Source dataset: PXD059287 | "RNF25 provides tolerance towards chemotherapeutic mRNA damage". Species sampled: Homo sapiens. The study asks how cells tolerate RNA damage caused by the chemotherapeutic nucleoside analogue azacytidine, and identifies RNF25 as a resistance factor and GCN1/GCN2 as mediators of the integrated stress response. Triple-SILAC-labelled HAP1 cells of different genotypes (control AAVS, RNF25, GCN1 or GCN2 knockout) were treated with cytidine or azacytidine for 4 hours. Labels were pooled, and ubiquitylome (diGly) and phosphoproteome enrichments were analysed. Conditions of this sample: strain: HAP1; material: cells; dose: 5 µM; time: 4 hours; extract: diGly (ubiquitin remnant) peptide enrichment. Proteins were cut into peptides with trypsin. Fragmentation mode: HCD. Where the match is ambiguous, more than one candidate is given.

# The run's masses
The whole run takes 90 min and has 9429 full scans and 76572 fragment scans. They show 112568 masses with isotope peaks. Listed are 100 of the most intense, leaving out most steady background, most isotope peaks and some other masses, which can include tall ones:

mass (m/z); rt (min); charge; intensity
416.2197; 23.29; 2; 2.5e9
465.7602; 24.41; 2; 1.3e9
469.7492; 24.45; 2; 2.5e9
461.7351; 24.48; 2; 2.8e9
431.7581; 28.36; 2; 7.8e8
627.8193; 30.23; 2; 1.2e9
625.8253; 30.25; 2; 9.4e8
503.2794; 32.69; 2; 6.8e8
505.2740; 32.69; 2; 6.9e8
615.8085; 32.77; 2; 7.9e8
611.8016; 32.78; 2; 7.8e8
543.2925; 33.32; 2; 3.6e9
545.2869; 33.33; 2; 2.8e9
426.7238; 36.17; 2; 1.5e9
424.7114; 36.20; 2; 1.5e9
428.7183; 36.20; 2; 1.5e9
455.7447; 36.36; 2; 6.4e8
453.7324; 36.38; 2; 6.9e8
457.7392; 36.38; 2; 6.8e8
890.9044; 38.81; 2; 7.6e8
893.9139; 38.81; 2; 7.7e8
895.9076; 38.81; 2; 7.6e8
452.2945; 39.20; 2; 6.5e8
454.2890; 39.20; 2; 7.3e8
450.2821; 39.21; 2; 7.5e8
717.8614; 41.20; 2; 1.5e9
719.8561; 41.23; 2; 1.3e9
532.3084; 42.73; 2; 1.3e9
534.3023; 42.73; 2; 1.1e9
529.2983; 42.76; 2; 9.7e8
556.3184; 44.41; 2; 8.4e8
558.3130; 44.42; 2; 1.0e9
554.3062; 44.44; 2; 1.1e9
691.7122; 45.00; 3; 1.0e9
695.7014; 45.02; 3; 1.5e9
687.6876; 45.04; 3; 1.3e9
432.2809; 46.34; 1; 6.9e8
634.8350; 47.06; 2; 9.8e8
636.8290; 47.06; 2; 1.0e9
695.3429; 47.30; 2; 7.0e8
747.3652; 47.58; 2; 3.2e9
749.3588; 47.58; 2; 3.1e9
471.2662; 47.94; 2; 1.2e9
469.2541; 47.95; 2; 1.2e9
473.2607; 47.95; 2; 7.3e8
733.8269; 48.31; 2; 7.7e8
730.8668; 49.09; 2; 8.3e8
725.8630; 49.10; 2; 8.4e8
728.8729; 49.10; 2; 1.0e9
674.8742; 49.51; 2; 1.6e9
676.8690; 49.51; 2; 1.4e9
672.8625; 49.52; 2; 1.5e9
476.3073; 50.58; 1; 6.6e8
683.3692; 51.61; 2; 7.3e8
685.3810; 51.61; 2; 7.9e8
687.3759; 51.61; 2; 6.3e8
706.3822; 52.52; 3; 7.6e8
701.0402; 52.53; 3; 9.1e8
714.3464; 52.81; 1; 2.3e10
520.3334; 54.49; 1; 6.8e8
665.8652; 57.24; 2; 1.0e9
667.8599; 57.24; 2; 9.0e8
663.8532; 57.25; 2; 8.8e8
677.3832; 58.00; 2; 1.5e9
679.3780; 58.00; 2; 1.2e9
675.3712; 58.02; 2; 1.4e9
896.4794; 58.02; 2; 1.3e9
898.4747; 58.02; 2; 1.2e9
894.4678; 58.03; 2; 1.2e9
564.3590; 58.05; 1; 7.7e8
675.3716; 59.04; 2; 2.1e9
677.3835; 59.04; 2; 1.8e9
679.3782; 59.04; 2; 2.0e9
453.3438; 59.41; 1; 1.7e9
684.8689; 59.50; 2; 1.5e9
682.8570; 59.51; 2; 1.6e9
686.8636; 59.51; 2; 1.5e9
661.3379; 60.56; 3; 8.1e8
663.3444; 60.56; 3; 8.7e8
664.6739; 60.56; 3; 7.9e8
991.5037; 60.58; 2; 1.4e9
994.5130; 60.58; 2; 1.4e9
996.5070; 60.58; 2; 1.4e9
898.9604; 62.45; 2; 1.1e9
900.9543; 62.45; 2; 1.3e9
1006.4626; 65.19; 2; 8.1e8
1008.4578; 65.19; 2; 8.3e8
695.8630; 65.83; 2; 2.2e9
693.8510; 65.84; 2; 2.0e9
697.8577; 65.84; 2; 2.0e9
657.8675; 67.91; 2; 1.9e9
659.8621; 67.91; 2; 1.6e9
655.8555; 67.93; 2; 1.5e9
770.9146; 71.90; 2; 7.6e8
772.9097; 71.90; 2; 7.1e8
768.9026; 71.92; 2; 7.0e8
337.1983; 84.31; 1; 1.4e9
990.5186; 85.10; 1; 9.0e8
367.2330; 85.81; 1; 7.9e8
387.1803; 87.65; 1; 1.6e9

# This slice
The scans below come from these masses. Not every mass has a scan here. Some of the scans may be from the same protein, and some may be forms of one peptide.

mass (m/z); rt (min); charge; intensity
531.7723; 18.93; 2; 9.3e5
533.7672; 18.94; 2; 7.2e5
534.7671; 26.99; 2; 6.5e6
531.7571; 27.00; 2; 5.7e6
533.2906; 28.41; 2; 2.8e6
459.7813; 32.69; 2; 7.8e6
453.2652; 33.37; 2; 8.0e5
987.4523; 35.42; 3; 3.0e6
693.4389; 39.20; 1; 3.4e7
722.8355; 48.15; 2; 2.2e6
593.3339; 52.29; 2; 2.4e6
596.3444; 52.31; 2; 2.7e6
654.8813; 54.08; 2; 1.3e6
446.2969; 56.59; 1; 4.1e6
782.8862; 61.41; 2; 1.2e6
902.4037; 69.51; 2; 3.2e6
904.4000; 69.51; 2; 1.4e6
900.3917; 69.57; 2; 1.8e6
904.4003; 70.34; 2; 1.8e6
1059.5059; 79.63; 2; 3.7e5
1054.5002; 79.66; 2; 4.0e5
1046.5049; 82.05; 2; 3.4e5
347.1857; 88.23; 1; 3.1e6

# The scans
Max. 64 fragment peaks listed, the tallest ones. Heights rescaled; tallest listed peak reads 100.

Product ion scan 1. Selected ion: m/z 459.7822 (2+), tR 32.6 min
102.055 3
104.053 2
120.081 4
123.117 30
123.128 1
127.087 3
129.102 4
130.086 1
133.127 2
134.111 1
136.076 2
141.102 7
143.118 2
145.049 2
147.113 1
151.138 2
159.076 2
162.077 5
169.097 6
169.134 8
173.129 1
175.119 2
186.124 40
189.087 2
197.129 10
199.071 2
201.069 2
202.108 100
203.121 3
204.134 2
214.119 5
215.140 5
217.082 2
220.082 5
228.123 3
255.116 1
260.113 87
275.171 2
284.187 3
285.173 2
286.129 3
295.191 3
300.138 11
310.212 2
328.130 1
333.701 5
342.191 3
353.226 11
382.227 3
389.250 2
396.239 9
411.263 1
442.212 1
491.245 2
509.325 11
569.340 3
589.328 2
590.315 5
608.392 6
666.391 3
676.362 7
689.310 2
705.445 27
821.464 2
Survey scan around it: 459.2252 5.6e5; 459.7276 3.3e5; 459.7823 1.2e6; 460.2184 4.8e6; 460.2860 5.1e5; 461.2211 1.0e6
Best candidate: NVPVITGSK(+4.03)
Assignment confidence: 99%
Not ruled out: n/a
Source protein: Prohibitin 1 (PHB1, P35232)
Peak assignments:
- 133.13: y1-H2O
- 134.11: y1-NH3
- 151.14: y1
- 186.12: a2
- 214.12: b2
- 295.19: y3
- 310.21: int PVI
- 353.23: y7^2
- 396.24: y4
- 411.26: int PVIT
- 509.33: y5
- 608.39: y6
- 705.45: y7

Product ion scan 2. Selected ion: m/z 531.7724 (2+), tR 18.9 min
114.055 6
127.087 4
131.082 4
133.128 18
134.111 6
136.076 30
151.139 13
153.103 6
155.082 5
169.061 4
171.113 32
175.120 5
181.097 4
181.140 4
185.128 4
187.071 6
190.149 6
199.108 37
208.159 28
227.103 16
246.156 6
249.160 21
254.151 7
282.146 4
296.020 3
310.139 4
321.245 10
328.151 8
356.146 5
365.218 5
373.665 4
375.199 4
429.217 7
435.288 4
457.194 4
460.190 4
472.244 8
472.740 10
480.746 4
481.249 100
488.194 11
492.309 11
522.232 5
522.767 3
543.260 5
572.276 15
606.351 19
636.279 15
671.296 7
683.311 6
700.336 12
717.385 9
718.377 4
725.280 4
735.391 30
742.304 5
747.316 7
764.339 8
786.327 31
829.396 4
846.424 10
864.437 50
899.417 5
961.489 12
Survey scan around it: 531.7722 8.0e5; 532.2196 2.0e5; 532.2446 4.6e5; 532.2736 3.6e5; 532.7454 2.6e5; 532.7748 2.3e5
Best candidate: TPEENGNLGK(+4.03)
Assignment confidence: 99%
Not ruled out: n/a
Source protein: Zinc finger MYM-type protein 3 (ZMYM3, Q14202)
Peak assignments:
- 133.13: y1-H2O
- 134.11: y1-NH3
- 151.14: y1
- 171.11: a2
- 181.10: b2-H2O
- 190.15: y2-H2O
- 199.11: b2
- 208.16: y2
- 227.10: int PE
- 310.14: b3-H2O
- 321.25: y3
- 328.15: b3
- 356.15: int PEE
- 435.29: y4
- 457.19: b4
- 472.24: y9-H2O^2
- 472.74: y9-NH3^2
- 481.25: y9^2
- 492.31: y5
- 522.77: parent-H2O^2
- 606.35: y6
- 717.39: y7-H2O
- 725.28: b7-NH3
- 735.39: y7
- 742.30: b7
- 846.42: y8-H2O
- 864.44: y8
- 961.49: y9

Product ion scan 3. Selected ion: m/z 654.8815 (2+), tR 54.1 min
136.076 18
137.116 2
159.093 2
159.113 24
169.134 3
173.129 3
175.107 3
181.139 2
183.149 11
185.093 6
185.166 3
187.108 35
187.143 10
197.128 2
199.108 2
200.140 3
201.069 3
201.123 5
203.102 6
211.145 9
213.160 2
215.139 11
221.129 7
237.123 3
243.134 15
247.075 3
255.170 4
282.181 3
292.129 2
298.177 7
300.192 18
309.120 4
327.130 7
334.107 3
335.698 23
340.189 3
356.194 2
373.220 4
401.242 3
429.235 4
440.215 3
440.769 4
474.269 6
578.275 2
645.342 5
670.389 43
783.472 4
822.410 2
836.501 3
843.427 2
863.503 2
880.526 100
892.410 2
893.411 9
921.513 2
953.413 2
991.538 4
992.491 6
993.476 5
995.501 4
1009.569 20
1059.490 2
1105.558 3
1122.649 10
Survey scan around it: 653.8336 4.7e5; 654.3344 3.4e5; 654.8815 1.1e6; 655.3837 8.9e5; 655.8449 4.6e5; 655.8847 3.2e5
Best candidate: SVIEPLPVTPTR
Assignment confidence: 99%
Not ruled out: n/a
Source protein: Serine/threonine-protein kinase PAK 1 (PAK1, Q13153)
Peak assignments:
- 159.11: a2
- 169.13: int PV-CO
- 173.13: int VT-CO
- 183.15: int PL-CO
- 185.17: int VI-CO
- 187.11: b2
- 197.13: int PV
- 199.11: int TP
- 201.12: int VT
- 211.15: int PL
- 213.16: int VI
- 215.14: int IE-CO
- 243.13: int IE
- 282.18: b3-H2O
- 298.18: int PVT
- 300.19: b3
- 335.70: y6^2
- 340.19: int IEP
- 356.19: y3-NH3
- 373.22: y3
- 401.24: a4
- 429.24: b4
- 440.77: y8^2
- 474.27: y4
- 670.39: y6
- 783.47: y7
- 863.50: y8-NH3
- 880.53: y8
- 1009.57: y9
- 1122.65: y10

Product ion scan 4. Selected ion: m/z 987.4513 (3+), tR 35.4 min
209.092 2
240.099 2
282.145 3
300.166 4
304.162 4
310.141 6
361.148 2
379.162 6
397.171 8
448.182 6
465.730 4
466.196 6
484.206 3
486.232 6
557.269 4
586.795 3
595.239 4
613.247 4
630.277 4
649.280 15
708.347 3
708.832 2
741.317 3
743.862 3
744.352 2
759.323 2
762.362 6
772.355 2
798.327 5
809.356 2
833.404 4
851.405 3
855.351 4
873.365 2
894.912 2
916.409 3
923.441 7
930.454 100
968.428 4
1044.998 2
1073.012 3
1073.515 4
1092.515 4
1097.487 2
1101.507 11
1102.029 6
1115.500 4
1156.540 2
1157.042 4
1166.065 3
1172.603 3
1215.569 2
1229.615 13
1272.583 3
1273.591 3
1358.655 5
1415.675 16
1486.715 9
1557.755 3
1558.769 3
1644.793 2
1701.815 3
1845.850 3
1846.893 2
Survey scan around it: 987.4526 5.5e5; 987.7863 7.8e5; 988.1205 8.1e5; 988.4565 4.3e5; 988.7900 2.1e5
Best candidate: EPTSSEQGGLEGSGSAAGEGK(+114.04)PALSEEER
Assignment confidence: 99%
Not ruled out: n/a
Source protein: UBX domain-containing protein 1 (UBXN1, Q04323)
Peak assignments:
- 209.09: b2-H2O
- 300.17: int GK(+114.04)
- 304.16: y2
- 310.14: b3-H2O
- 397.17: b4-H2O
- 465.73: y8^2
- 484.21: b5-H2O
- 486.23: int GEGK(+114.04)
- 586.80: y9^2
- 613.25: b6-H2O
- 630.28: int PTSSEQ
- 649.28: y5
- 708.35: y12^2
- 741.32: b7-H2O
- 743.86: y13^2
- 744.35: y6-H2O
- 759.32: b7
- 762.36: y6
- 798.33: b8-H2O
- 833.40: y7
- 851.41: y16^2
- 855.35: b9-H2O
- 873.37: b9
- 894.91: y17^2
- 923.44: y18^2
- 930.45: y8
- 968.43: b10-H2O
- 1073.01: y21^2
- 1073.52: y21^2 13C
- 1092.52: y22-H2O^2
- 1097.49: b11-H2O
- 1101.51: y22^2
- 1115.50: b11
- 1156.54: b24^2
- 1157.04: y23-NH3^2
- 1172.60: y9
- 1229.62: y10
- 1273.59: y25^2
- 1358.66: y11
- 1415.68: y12
- 1486.72: y13
- 1557.76: y14
- 1558.77: y14 13C
- 1644.79: y15
- 1701.82: y16
- 1845.85: y18

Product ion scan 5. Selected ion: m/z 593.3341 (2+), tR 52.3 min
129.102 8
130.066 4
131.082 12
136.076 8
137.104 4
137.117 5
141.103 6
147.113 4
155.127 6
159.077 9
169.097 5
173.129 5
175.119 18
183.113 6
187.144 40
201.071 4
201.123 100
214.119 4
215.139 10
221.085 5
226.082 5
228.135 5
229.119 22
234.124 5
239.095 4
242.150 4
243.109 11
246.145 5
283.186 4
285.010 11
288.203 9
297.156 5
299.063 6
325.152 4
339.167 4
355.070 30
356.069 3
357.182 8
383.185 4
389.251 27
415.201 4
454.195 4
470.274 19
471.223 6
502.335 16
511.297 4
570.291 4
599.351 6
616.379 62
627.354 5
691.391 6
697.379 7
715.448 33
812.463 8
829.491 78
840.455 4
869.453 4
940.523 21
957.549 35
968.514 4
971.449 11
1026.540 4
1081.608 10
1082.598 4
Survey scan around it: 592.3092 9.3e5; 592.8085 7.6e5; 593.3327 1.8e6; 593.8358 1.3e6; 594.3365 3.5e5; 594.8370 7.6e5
Best candidate: DLQNVNITLR
Assignment confidence: 99%
Not ruled out: n/a
Source protein: Prohibitin 1 (PHB1, P35232)
Peak assignments:
- 175.12: y1
- 187.14: int IT-CO
- 201.12: a2
- 214.12: int NV
- 215.14: int IT
- 228.14: int NI
- 229.12: b2
- 242.15: int LQ
- 243.11: int QN
- 288.20: y2
- 339.17: b3-H2O
- 357.18: b3
- 389.25: y3
- 454.20: b4-NH3
- 470.27: y8-H2O^2
- 471.22: b4
- 502.34: y4
- 570.29: b5
- 599.35: y5-NH3
- 616.38: y5
- 715.45: y6
- 812.46: y7-NH3
- 829.49: y7
- 940.52: y8-NH3
- 957.55: y8

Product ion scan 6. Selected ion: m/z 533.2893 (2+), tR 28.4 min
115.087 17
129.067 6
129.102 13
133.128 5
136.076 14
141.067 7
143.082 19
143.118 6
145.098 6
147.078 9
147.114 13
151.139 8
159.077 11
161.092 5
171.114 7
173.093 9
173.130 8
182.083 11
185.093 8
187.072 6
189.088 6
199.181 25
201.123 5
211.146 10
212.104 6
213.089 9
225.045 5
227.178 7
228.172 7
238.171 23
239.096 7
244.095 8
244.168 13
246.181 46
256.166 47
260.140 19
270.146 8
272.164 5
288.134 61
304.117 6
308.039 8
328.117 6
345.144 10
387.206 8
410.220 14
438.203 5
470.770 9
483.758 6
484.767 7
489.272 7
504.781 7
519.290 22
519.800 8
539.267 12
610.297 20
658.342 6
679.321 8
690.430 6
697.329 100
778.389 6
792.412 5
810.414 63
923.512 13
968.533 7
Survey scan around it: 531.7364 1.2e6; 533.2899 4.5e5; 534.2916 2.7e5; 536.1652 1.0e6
Best candidate: AAIISAEGDSK(+4.03)
Assignment confidence: 99%
Not ruled out: n/a
Source protein: Prohibitin 1 (PHB1, P35232)
Peak assignments:
- 115.09: a2
- 133.13: y1-H2O
- 141.07: int SA-H2O
- 143.08: b2
- 151.14: y1
- 159.08: int SA
- 173.13: int IS-CO
- 187.07: int EG
- 199.18: int II-CO
- 201.12: int IS
- 227.18: int II
- 228.17: a3
- 238.17: y2
- 256.17: b3
- 345.14: int SAEG
- 410.22: y4
- 539.27: y5
- 610.30: y6
- 679.32: y7-H2O
- 697.33: y7
- 792.41: y8-H2O
- 810.41: y8
- 923.51: y9

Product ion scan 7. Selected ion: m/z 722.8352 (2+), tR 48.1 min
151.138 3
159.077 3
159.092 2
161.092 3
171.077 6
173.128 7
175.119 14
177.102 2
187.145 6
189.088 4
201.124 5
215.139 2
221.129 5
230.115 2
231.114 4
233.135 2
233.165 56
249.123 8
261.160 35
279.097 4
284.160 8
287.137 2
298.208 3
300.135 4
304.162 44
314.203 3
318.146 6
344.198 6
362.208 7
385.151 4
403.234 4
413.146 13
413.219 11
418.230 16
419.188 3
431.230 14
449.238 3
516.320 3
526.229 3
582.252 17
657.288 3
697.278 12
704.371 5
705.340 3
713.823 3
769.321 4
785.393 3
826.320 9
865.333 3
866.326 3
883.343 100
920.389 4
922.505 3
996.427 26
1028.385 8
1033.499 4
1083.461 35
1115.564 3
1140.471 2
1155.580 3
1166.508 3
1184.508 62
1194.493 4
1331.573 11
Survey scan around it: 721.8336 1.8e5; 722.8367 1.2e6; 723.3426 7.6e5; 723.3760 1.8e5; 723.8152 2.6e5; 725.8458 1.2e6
Best candidate: IFTSIGEDYDER
Assignment confidence: 99%
Not ruled out: n/a
Source protein: Prohibitin 1 (PHB1, P35232)
Peak assignments:
- 161.09: int TS-CO
- 171.08: int TS-H2O
- 173.13: int SI-CO
- 175.12: y1
- 189.09: int TS
- 201.12: int SI
- 221.13: int FT-CO
- 231.11: int FT-H2O
- 233.17: a2
- 249.12: int FT
- 261.16: b2
- 279.10: int DY
- 287.14: y2-NH3
- 304.16: y2
- 344.20: b3-H2O
- 362.21: b3
- 419.19: y3
- 431.23: b4-H2O
- 449.24: b4
- 582.25: y4
- 657.29: y11-H2O^2
- 697.28: y5
- 713.82: parent-H2O^2
- 826.32: y6
- 865.33: y7-H2O
- 883.34: y7
- 996.43: y8
- 1083.46: y9
- 1184.51: y10
- 1331.57: y11

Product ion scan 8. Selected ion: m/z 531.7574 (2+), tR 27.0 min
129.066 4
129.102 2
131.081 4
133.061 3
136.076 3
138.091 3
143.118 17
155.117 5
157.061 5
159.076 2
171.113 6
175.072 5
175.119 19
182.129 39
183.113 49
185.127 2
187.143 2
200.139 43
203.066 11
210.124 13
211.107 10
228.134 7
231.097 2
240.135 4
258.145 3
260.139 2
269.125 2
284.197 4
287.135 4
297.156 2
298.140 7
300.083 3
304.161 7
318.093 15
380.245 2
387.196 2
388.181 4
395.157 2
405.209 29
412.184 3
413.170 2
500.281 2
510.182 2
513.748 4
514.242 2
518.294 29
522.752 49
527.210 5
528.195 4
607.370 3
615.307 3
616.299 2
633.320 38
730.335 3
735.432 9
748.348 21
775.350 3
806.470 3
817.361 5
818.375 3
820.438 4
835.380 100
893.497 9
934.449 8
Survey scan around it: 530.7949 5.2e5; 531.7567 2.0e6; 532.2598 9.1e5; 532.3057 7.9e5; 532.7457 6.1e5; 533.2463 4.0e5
Best candidate: QVSDDLTER
Assignment confidence: 99%
Not ruled out: n/a
Source protein: Prohibitin 1 (PHB1, P35232)
Peak assignments:
- 175.07: int SD-CO
- 175.12: y1
- 200.14: a2
- 203.07: int SD
- 210.12: b2-H2O
- 211.11: b2-NH3
- 228.13: b2
- 231.10: int TE
- 287.14: y2-NH3
- 297.16: b3-H2O
- 298.14: b3-NH3
- 300.08: int SDD-H2O
- 304.16: y2
- 318.09: int SDD
- 387.20: y3-H2O
- 388.18: y3-NH3
- 405.21: y3
- 412.18: b4-H2O
- 413.17: b4-NH3
- 500.28: y4-H2O
- 518.29: y4
- 522.75: parent-H2O^2
- 527.21: b5-H2O
- 528.20: b5-NH3
- 615.31: y5-H2O
- 616.30: y5-NH3
- 633.32: y5
- 730.34: y6-H2O
- 748.35: y6
- 835.38: y7
- 934.45: y8

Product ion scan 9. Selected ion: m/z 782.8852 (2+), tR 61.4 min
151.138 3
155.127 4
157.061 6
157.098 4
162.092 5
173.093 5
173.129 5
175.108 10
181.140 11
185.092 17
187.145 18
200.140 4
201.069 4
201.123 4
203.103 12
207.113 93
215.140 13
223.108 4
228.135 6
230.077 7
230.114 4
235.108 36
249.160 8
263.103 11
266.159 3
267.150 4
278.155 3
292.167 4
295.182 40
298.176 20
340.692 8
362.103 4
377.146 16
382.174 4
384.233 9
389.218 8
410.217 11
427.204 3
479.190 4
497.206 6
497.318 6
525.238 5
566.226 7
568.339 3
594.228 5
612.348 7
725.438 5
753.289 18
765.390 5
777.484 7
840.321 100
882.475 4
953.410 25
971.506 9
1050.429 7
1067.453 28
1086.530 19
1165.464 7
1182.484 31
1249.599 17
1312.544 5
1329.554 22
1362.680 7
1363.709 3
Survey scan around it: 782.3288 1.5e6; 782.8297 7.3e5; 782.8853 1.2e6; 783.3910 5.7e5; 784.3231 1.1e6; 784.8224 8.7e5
Best candidate: TTLYDMDIDITQK(+8.01)
Assignment confidence: 99%
Not ruled out: n/a
Source protein: WD repeat-containing protein 62 (WDR62, O43379)
Peak assignments:
- 155.13: y1
- 175.11: a2
- 185.09: b2-H2O
- 203.10: b2
- 266.16: y2-NH3
- 298.18: b3-H2O
- 362.10: int DMD
- 384.23: y3
- 497.32: y4
- 612.35: y5
- 725.44: y6
- 953.41: b8
- 971.51: y8
- 1050.43: b9-H2O
- 1086.53: y9
- 1249.60: y10
- 1362.68: y11

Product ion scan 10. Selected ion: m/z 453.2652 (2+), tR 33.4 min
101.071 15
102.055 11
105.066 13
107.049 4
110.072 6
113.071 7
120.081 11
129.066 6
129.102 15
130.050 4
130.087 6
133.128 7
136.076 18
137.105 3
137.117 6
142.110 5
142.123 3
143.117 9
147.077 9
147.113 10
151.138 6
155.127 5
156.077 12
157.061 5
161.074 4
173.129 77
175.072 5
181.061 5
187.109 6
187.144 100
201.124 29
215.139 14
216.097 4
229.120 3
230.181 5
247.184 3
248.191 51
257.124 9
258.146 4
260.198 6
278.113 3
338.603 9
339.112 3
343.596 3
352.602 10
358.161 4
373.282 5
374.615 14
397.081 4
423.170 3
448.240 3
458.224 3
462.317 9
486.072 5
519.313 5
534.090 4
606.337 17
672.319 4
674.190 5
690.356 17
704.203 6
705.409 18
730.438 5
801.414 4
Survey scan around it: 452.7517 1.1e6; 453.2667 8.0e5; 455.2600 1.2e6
Best candidate: SIVSVGDPK(+4.03)
Assignment confidence: 99%
Not ruled out: n/a
Source protein: Serine/threonine-protein kinase PAK 1 (PAK1, Q13153) (or a close relative)
Peak assignments:
- 133.13: y1-H2O
- 151.14: y1
- 173.13: a2
- 201.12: b2
- 230.18: y2-H2O
- 248.19: y2
- 606.34: y6
- 705.41: y7

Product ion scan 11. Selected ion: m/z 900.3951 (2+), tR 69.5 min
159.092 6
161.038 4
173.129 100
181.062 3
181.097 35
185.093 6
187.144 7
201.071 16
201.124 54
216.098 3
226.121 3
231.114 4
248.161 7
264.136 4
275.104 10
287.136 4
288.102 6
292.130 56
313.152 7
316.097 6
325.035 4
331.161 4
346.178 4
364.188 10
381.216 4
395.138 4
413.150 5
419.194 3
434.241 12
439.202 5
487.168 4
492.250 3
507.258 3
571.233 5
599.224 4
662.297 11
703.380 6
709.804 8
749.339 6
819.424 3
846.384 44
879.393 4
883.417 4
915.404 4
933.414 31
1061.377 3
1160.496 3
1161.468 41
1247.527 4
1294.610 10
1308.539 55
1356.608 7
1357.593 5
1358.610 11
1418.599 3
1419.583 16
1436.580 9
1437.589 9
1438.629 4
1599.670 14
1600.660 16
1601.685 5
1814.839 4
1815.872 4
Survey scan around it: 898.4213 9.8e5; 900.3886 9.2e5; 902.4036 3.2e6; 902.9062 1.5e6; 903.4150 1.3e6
Best candidate: TVYQFC[+125.0477]SPSC[+125.0477]WTK
Assignment confidence: 90%
Not ruled out: n/a
Source protein: Zinc finger MYM-type protein 3 (ZMYM3, Q14202)
Peak assignments:
- 159.09: W immonium
- 173.13: a2
- 185.09: int SP
- 201.12: b2
- 248.16: y2
- 264.14: int YQ-CO
- 288.10: int C[+125.0477]S-CO
- 292.13: int YQ
- 316.10: int C[+125.0477]S
- 346.18: b3-H2O
- 364.19: b3
- 395.14: int C[+125.0477]SP-H2O
- 413.15: int C[+125.0477]SP
- 434.24: y3
- 439.20: int YQF
- 492.25: b4
- 662.30: y4
- 709.80: y10-H2O^2
- 749.34: y5
- 846.38: y6
- 915.40: y7-H2O
- 933.41: y7
- 1161.47: y8
- 1308.54: y9
- 1418.60: y10-H2O
- 1419.58: y10-NH3
- 1436.58: y10
- 1437.59: y10 13C
- 1599.67: y11
- 1600.66: y11 13C

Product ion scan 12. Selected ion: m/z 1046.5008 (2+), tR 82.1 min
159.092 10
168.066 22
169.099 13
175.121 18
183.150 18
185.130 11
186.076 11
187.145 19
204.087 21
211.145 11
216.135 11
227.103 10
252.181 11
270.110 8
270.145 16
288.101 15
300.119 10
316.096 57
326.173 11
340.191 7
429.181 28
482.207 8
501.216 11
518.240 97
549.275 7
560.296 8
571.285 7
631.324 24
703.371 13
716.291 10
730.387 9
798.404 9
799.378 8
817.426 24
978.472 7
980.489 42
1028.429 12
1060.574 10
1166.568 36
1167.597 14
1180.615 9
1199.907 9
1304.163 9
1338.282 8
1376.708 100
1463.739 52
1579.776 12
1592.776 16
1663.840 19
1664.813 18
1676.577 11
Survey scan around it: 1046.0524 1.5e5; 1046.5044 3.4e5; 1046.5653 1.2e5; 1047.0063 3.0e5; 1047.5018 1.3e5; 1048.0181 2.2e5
Best candidate: SC[+125.0477]IAESPLWYSVIPMDR
Assignment confidence: 90%
Not ruled out: n/a
Source protein: Zinc finger MYM-type protein 3 (ZMYM3, Q14202)
Peak assignments:
- 159.09: W immonium
- 175.12: y1
- 183.15: int PL-CO
- 185.13: int IA
- 211.15: int PL
- 288.10: a2
- 316.10: b2
- 429.18: b3
- 482.21: b4-H2O
- 501.22: y4-NH3
- 518.24: y4
- 631.32: y5
- 716.29: b6
- 730.39: y6
- 817.43: y7
- 980.49: y8
- 1166.57: y9
- 1376.71: y11
- 1463.74: y12
- 1592.78: y13

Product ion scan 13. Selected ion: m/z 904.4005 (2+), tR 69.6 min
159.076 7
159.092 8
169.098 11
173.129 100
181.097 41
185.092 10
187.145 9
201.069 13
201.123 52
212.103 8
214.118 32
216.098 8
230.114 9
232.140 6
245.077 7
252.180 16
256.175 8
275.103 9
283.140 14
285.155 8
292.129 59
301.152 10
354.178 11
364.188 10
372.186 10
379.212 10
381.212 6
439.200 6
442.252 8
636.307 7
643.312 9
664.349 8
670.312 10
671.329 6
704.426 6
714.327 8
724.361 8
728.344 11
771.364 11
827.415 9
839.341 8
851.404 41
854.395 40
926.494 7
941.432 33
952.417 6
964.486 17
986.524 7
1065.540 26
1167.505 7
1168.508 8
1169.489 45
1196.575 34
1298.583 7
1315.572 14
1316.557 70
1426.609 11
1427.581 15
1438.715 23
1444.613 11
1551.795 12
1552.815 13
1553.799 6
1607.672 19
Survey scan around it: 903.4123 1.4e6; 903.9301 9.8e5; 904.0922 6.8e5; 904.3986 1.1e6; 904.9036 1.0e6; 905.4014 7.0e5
Relative to scan 11, this peptide measures about 8.01 Da heavier. Recurring here: that scan's b2 and b3. Shifted by that mass: scan 11's y2 to 256.18, y3 to 442.25, y4 to 670.31, y6 to 854.40, y7 to 941.43.
Best candidate: TVYQFC[+125.0477]SPSC[+125.0477]WTK[+8.0142]
Assignment confidence: 90%
Not ruled out: n/a
Source protein: Zinc finger MYM-type protein 3 (ZMYM3, Q14202)
Peak assignments:
- 159.09: W immonium
- 173.13: a2
- 185.09: int SP
- 201.12: b2
- 256.18: y2
- 292.13: int YQ
- 364.19: b3
- 439.20: int YQF
- 442.25: y3
- 670.31: y4
- 854.40: y6
- 941.43: y7
- 1169.49: y8
- 1316.56: y9
- 1426.61: y10-H2O
- 1427.58: y10-NH3
- 1444.61: y10
- 1607.67: y11

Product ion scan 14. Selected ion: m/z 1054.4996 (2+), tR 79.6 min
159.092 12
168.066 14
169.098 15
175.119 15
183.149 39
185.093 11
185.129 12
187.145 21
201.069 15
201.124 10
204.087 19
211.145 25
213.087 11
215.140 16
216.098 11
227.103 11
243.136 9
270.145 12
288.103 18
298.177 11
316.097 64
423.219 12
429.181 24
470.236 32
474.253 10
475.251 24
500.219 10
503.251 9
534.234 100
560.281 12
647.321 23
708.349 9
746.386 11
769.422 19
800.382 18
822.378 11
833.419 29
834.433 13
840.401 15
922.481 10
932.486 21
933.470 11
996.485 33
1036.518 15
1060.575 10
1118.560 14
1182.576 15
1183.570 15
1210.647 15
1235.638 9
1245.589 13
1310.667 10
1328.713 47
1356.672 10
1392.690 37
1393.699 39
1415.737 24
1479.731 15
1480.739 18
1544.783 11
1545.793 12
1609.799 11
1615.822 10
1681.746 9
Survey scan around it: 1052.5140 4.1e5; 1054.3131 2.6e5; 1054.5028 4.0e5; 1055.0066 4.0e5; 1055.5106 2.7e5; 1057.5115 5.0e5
Compared with scan 12, the neutral mass is about 16.00 Da heavier. Recurring here: scan 12's b2, b3 and y1. Shifted by that mass: that scan's y4 to 534.23, y5 to 647.32, y6 to 746.39, y7 to 833.42, y8 to 996.49.
Best candidate: SC[+125.0477]IAESPLWYSVIPM[+15.9949]DR
Assignment confidence: 90%
Not ruled out: n/a
Source protein: Zinc finger MYM-type protein 3 (ZMYM3, Q14202)
Peak assignments:
- 159.09: W immonium
- 175.12: y1
- 288.10: a2
- 298.18: int SPL
- 316.10: b2
- 429.18: b3
- 470.24: y4-CH4SO
- 500.22: b4
- 534.23: y4
- 647.32: y5
- 746.39: y6
- 769.42: y7-CH4SO
- 833.42: y7
- 932.49: y8-CH4SO
- 996.49: y8
- 1118.56: y9-CH4SO
- 1392.69: y11
- 1393.70: y11 13C
- 1415.74: y12-CH4SO
- 1479.73: y12
- 1480.74: y12 13C
- 1544.78: y13-CH4SO
- 1545.79: y13-CH4SO 13C
- 1615.82: y14-CH4SO

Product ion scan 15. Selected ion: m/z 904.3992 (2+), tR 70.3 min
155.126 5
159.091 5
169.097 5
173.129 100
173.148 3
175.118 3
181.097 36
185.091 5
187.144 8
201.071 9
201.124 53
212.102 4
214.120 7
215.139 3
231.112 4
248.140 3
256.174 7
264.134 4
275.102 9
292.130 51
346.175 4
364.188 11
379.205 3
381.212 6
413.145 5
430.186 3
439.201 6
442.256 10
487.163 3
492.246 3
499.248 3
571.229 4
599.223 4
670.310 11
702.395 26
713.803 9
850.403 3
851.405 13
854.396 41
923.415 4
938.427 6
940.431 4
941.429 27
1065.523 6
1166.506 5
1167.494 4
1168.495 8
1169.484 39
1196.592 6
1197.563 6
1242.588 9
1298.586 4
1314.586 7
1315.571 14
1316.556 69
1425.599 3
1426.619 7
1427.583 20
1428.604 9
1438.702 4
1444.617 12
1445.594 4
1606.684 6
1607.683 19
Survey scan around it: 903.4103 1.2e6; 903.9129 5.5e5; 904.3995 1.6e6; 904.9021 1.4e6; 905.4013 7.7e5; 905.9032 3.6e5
Same precursor as scan 13. The peaks in common include scan 13's y3, y4, y6, y7, y8, y9, y10 and y11.
Best candidate: TVYQFC[+125.0477]SPSC[+125.0477]WTK[+8.0142]
Assignment confidence: 90%
Not ruled out: n/a
Source protein: Zinc finger MYM-type protein 3 (ZMYM3, Q14202)
Peak assignments:
- 155.13: y1
- 159.09: W immonium
- 173.13: a2
- 185.09: int SP
- 201.12: b2
- 256.17: y2
- 264.13: int YQ-CO
- 292.13: int YQ
- 346.18: b3-H2O
- 364.19: b3
- 439.20: int YQF
- 442.26: y3
- 492.25: b4
- 670.31: y4
- 713.80: y10-H2O^2
- 854.40: y6
- 923.42: y7-H2O
- 941.43: y7
- 1169.48: y8
- 1316.56: y9
- 1426.62: y10-H2O
- 1427.58: y10-NH3
- 1444.62: y10
- 1607.68: y11

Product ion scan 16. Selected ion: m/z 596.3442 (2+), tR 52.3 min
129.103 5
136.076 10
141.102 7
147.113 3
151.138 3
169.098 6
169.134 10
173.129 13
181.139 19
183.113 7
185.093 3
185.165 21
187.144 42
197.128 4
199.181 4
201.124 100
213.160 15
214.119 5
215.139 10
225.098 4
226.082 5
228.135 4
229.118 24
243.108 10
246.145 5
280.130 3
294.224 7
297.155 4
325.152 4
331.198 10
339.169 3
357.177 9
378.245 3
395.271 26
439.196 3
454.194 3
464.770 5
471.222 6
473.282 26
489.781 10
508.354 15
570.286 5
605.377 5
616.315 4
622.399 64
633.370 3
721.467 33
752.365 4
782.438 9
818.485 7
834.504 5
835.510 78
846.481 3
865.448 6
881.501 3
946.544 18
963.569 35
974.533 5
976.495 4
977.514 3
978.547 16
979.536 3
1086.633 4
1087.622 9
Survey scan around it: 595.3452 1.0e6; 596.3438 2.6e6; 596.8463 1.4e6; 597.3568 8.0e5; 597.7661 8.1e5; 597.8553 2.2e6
Relative to scan 5, this peptide measures about 6.02 Da heavier. Recurring here: scan 5's b2, b3, b4 and b5. Moved by the same mass: that scan's y1 to 181.14, y2 to 294.22, y3 to 395.27, y4 to 508.35, y5 to 622.40.
Best candidate: DLQNVNITLR(+6.02)
Assignment confidence: 99%
Not ruled out: n/a
Source protein: Prohibitin 1 (PHB1, P35232)
Peak assignments:
- 181.14: y1
- 187.14: int IT-CO
- 197.13: int IT-H2O
- 201.12: a2
- 214.12: int NV
- 215.14: int IT
- 228.14: int NI
- 229.12: b2
- 243.11: int QN
- 294.22: y2
- 339.17: b3-H2O
- 357.18: b3
- 378.25: y3-NH3
- 395.27: y3
- 454.19: b4-NH3
- 471.22: b4
- 473.28: y8-H2O^2
- 508.35: y4
- 570.29: b5
- 605.38: y5-NH3
- 622.40: y5
- 721.47: y6
- 818.49: y7-NH3
- 835.51: y7
- 946.54: y8-NH3
- 963.57: y8

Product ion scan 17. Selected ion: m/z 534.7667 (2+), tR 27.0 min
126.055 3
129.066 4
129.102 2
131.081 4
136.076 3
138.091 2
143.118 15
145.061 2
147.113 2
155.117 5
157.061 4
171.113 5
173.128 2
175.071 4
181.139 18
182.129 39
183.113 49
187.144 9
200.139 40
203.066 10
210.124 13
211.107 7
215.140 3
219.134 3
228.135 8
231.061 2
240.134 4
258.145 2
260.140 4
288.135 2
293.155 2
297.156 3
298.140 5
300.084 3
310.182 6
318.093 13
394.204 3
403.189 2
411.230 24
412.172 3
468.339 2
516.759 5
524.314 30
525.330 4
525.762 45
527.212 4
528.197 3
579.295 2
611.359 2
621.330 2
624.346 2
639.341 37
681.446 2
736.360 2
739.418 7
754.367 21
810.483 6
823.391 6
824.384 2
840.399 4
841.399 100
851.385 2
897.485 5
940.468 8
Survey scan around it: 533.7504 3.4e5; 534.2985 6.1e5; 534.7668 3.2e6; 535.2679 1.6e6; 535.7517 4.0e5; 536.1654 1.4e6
Relative to scan 8, this peptide measures about 6.02 Da heavier. Recurring here: that scan's b2. Shifted by that mass: that scan's y1 to 181.14, y2 to 310.18, y3 to 411.23, y4 to 524.31, y5 to 639.34.
Best candidate: QVSDDLTER(+6.02)
Assignment confidence: 99%
Not ruled out: n/a
Source protein: Prohibitin 1 (PHB1, P35232)
Peak assignments:
- 175.07: int SD-CO
- 181.14: y1
- 187.14: int LT-CO
- 200.14: a2
- 203.07: int SD
- 210.12: b2-H2O
- 211.11: b2-NH3
- 215.14: int LT
- 228.14: b2
- 231.06: int DD
- 293.16: y2-NH3
- 297.16: b3-H2O
- 298.14: b3-NH3
- 300.08: int SDD-H2O
- 310.18: y2
- 318.09: int SDD
- 394.20: y3-NH3
- 411.23: y3
- 524.31: y4
- 525.76: parent-H2O^2
- 527.21: b5-H2O
- 528.20: b5-NH3
- 621.33: y5-H2O
- 639.34: y5
- 736.36: y6-H2O
- 754.37: y6
- 823.39: y7-H2O
- 841.40: y7
- 940.47: y8

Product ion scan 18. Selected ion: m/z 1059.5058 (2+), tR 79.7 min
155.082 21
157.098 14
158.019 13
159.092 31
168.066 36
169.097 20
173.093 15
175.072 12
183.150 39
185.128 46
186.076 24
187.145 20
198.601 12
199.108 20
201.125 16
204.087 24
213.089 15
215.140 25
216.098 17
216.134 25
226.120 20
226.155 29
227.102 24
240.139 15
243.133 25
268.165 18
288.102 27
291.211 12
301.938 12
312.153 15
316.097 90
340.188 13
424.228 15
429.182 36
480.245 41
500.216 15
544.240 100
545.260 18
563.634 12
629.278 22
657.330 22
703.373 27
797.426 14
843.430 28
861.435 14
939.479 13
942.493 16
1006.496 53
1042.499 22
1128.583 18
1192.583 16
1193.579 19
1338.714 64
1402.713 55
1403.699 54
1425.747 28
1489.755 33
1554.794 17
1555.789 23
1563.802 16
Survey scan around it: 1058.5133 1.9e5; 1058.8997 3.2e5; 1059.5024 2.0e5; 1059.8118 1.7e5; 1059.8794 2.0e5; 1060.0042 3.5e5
Compared with scan 14, this peptide measures about 10.01 Da heavier. Recurring here: scan 14's b2, b3 and b4. Moved by the same mass: that scan's y1 to 185.13, y4 to 544.24, y5 to 657.33, y7 to 843.43, y8 to 1006.50.
Best candidate: SC[+125.0477]IAESPLWYSVIPM[+15.9949]DR[+10.0083]
Assignment confidence: 90%
Not ruled out: n/a
Source protein: Zinc finger MYM-type protein 3 (ZMYM3, Q14202)
Peak assignments:
- 159.09: W immonium
- 185.13: y1
- 288.10: a2
- 316.10: b2
- 429.18: b3
- 480.25: y4-CH4SO
- 500.22: b4
- 544.24: y4
- 657.33: y5
- 843.43: y7
- 942.49: y8-CH4SO
- 1006.50: y8
- 1128.58: y9-CH4SO
- 1192.58: y9
- 1193.58: y9 13C
- 1338.71: y11-CH4SO
- 1402.71: y11
- 1425.75: y12-CH4SO
- 1489.76: y12
- 1554.79: y13-CH4SO
- 1555.79: y13-CH4SO 13C

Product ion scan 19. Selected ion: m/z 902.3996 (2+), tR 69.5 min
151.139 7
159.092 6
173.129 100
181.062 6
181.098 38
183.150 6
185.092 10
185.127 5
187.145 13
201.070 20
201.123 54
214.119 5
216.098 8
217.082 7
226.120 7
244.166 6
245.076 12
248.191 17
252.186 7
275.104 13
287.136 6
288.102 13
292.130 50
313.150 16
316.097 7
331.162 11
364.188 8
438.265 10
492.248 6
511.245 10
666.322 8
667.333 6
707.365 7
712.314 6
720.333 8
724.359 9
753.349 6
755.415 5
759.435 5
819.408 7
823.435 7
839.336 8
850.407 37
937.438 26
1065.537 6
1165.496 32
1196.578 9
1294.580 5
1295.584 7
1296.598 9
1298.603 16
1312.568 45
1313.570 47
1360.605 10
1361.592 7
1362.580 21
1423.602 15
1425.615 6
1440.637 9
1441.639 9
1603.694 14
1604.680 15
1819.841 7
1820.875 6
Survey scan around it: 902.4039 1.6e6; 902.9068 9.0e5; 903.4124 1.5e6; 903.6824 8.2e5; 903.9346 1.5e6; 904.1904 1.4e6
Compared with scan 11, the neutral mass is about 4.01 Da heavier. The peaks in common include that scan's b2, b3 and b4. Shifted by that mass: that scan's y4 to 666.32, y5 to 753.35, y6 to 850.41, y7 to 937.44, y8 to 1165.50.
Best candidate: TVYQFC[+125.0477]SPSC[+125.0477]WTK[+4.0251]
Assignment confidence: 90%
Not ruled out: n/a
Source protein: Zinc finger MYM-type protein 3 (ZMYM3, Q14202)
Peak assignments:
- 151.14: y1
- 159.09: W immonium
- 173.13: a2
- 185.09: int SP
- 201.12: b2
- 252.19: y2
- 288.10: int C[+125.0477]S-CO
- 292.13: int YQ
- 316.10: int C[+125.0477]S
- 364.19: b3
- 438.27: y3
- 492.25: b4
- 666.32: y4
- 753.35: y5
- 850.41: y6
- 937.44: y7
- 1165.50: y8
- 1312.57: y9
- 1313.57: y9 13C
- 1423.60: y10-NH3
- 1440.64: y10
- 1441.64: y10 13C
- 1603.69: y11

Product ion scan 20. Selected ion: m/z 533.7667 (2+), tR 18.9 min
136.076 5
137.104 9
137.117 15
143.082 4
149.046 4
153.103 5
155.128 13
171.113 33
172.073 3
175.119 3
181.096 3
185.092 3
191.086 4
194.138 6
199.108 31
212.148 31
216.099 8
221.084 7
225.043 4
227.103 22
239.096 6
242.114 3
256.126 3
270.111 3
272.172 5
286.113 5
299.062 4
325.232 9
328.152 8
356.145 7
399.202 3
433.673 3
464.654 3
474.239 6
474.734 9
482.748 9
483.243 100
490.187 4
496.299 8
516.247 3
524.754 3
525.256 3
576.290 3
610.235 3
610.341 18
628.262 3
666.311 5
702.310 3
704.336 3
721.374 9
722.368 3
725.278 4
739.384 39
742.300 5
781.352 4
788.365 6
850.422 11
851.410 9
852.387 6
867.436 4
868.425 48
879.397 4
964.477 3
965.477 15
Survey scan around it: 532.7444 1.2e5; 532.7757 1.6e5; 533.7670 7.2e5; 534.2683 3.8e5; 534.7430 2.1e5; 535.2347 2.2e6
Relative to scan 2, this peptide measures about 3.99 Da heavier. Shared peaks include that scan's b2, b3 and b7. Moved by the same mass: scan 2's y1 to 155.13, y2 to 212.15, y3 to 325.23, y5 to 496.30, y6 to 610.34.
Best candidate: TPEENGNLGK(+8.01)
Assignment confidence: 99%
Not ruled out: n/a
Source protein: Zinc finger MYM-type protein 3 (ZMYM3, Q14202)
Peak assignments:
- 137.12: y1-H2O
- 155.13: y1
- 171.11: a2
- 172.07: int NG
- 181.10: b2-H2O
- 194.14: y2-H2O
- 199.11: b2
- 212.15: y2
- 227.10: int PE
- 286.11: int NGN
- 325.23: y3
- 328.15: b3
- 356.15: int PEE
- 399.20: int NGNL
- 474.24: y9-H2O^2
- 474.73: y9-NH3^2
- 483.24: y9^2
- 496.30: y5
- 525.26: parent-NH3^2
- 610.34: y6
- 628.26: b6
- 721.37: y7-H2O
- 725.28: b7-NH3
- 739.38: y7
- 742.30: b7
- 850.42: y8-H2O
- 851.41: y8-NH3
- 868.43: y8
- 965.48: y9

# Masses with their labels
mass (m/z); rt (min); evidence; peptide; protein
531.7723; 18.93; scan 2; TPEENGNLGK(+4.03); ZMYM3
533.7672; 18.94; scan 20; TPEENGNLGK(+8.01); ZMYM3
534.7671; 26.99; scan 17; QVSDDLTER(+6.02); PHB1
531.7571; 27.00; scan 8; QVSDDLTER; PHB1
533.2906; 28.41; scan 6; AAIISAEGDSK(+4.03); PHB1
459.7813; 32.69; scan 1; NVPVITGSK(+4.03); PHB1
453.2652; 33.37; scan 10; SIVSVGDPK(+4.03); PAK1 (or a close relative)
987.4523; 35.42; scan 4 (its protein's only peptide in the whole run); EPTSSEQGGLEGSGSAAGEGK(+114.04)PALSEEER; UBXN1 (rests on one peptide)
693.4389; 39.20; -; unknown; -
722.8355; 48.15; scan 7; IFTSIGEDYDER; PHB1
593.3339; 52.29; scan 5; DLQNVNITLR; PHB1
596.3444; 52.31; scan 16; DLQNVNITLR(+6.02); PHB1
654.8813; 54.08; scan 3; SVIEPLPVTPTR; PAK1
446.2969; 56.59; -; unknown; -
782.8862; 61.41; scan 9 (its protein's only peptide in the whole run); TTLYDMDIDITQK(+8.01); WDR62 (rests on one peptide)
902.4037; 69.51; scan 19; TVYQFC[+125.0477]SPSC[+125.0477]WTK[+4.0251]; ZMYM3
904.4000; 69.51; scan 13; TVYQFC[+125.0477]SPSC[+125.0477]WTK[+8.0142]; ZMYM3
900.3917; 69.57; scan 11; TVYQFC[+125.0477]SPSC[+125.0477]WTK; ZMYM3
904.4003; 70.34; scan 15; TVYQFC[+125.0477]SPSC[+125.0477]WTK[+8.0142]; ZMYM3
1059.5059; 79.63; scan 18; SC[+125.0477]IAESPLWYSVIPM[+15.9949]DR[+10.0083]; ZMYM3
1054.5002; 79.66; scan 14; SC[+125.0477]IAESPLWYSVIPM[+15.9949]DR; ZMYM3
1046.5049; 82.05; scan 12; SC[+125.0477]IAESPLWYSVIPMDR; ZMYM3
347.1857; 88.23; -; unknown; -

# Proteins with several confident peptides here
- Scans 1, 5, 6, 7, 8, 16 and 17: 5 peptides of Prohibitin 1 (PHB1, P35232). These scans cover residues 75-93, 106-117, 149-157 and 209-219 of its 272 residues.
- Scans 2, 11, 12, 13, 14, 15, 18, 19 and 20: 3 peptides of Zinc finger MYM-type protein 3 (ZMYM3, Q14202). These scans cover residues 565-577, 795-804 and 1325-1341 of its 1370 residues.
- Scans 3 and 10: 2 peptides of Serine/threonine-protein kinase PAK 1 (PAK1, Q13153). These scans cover residues 204-215 and 259-267 of its 545 residues. 1 of the peptides could also come from a close relative.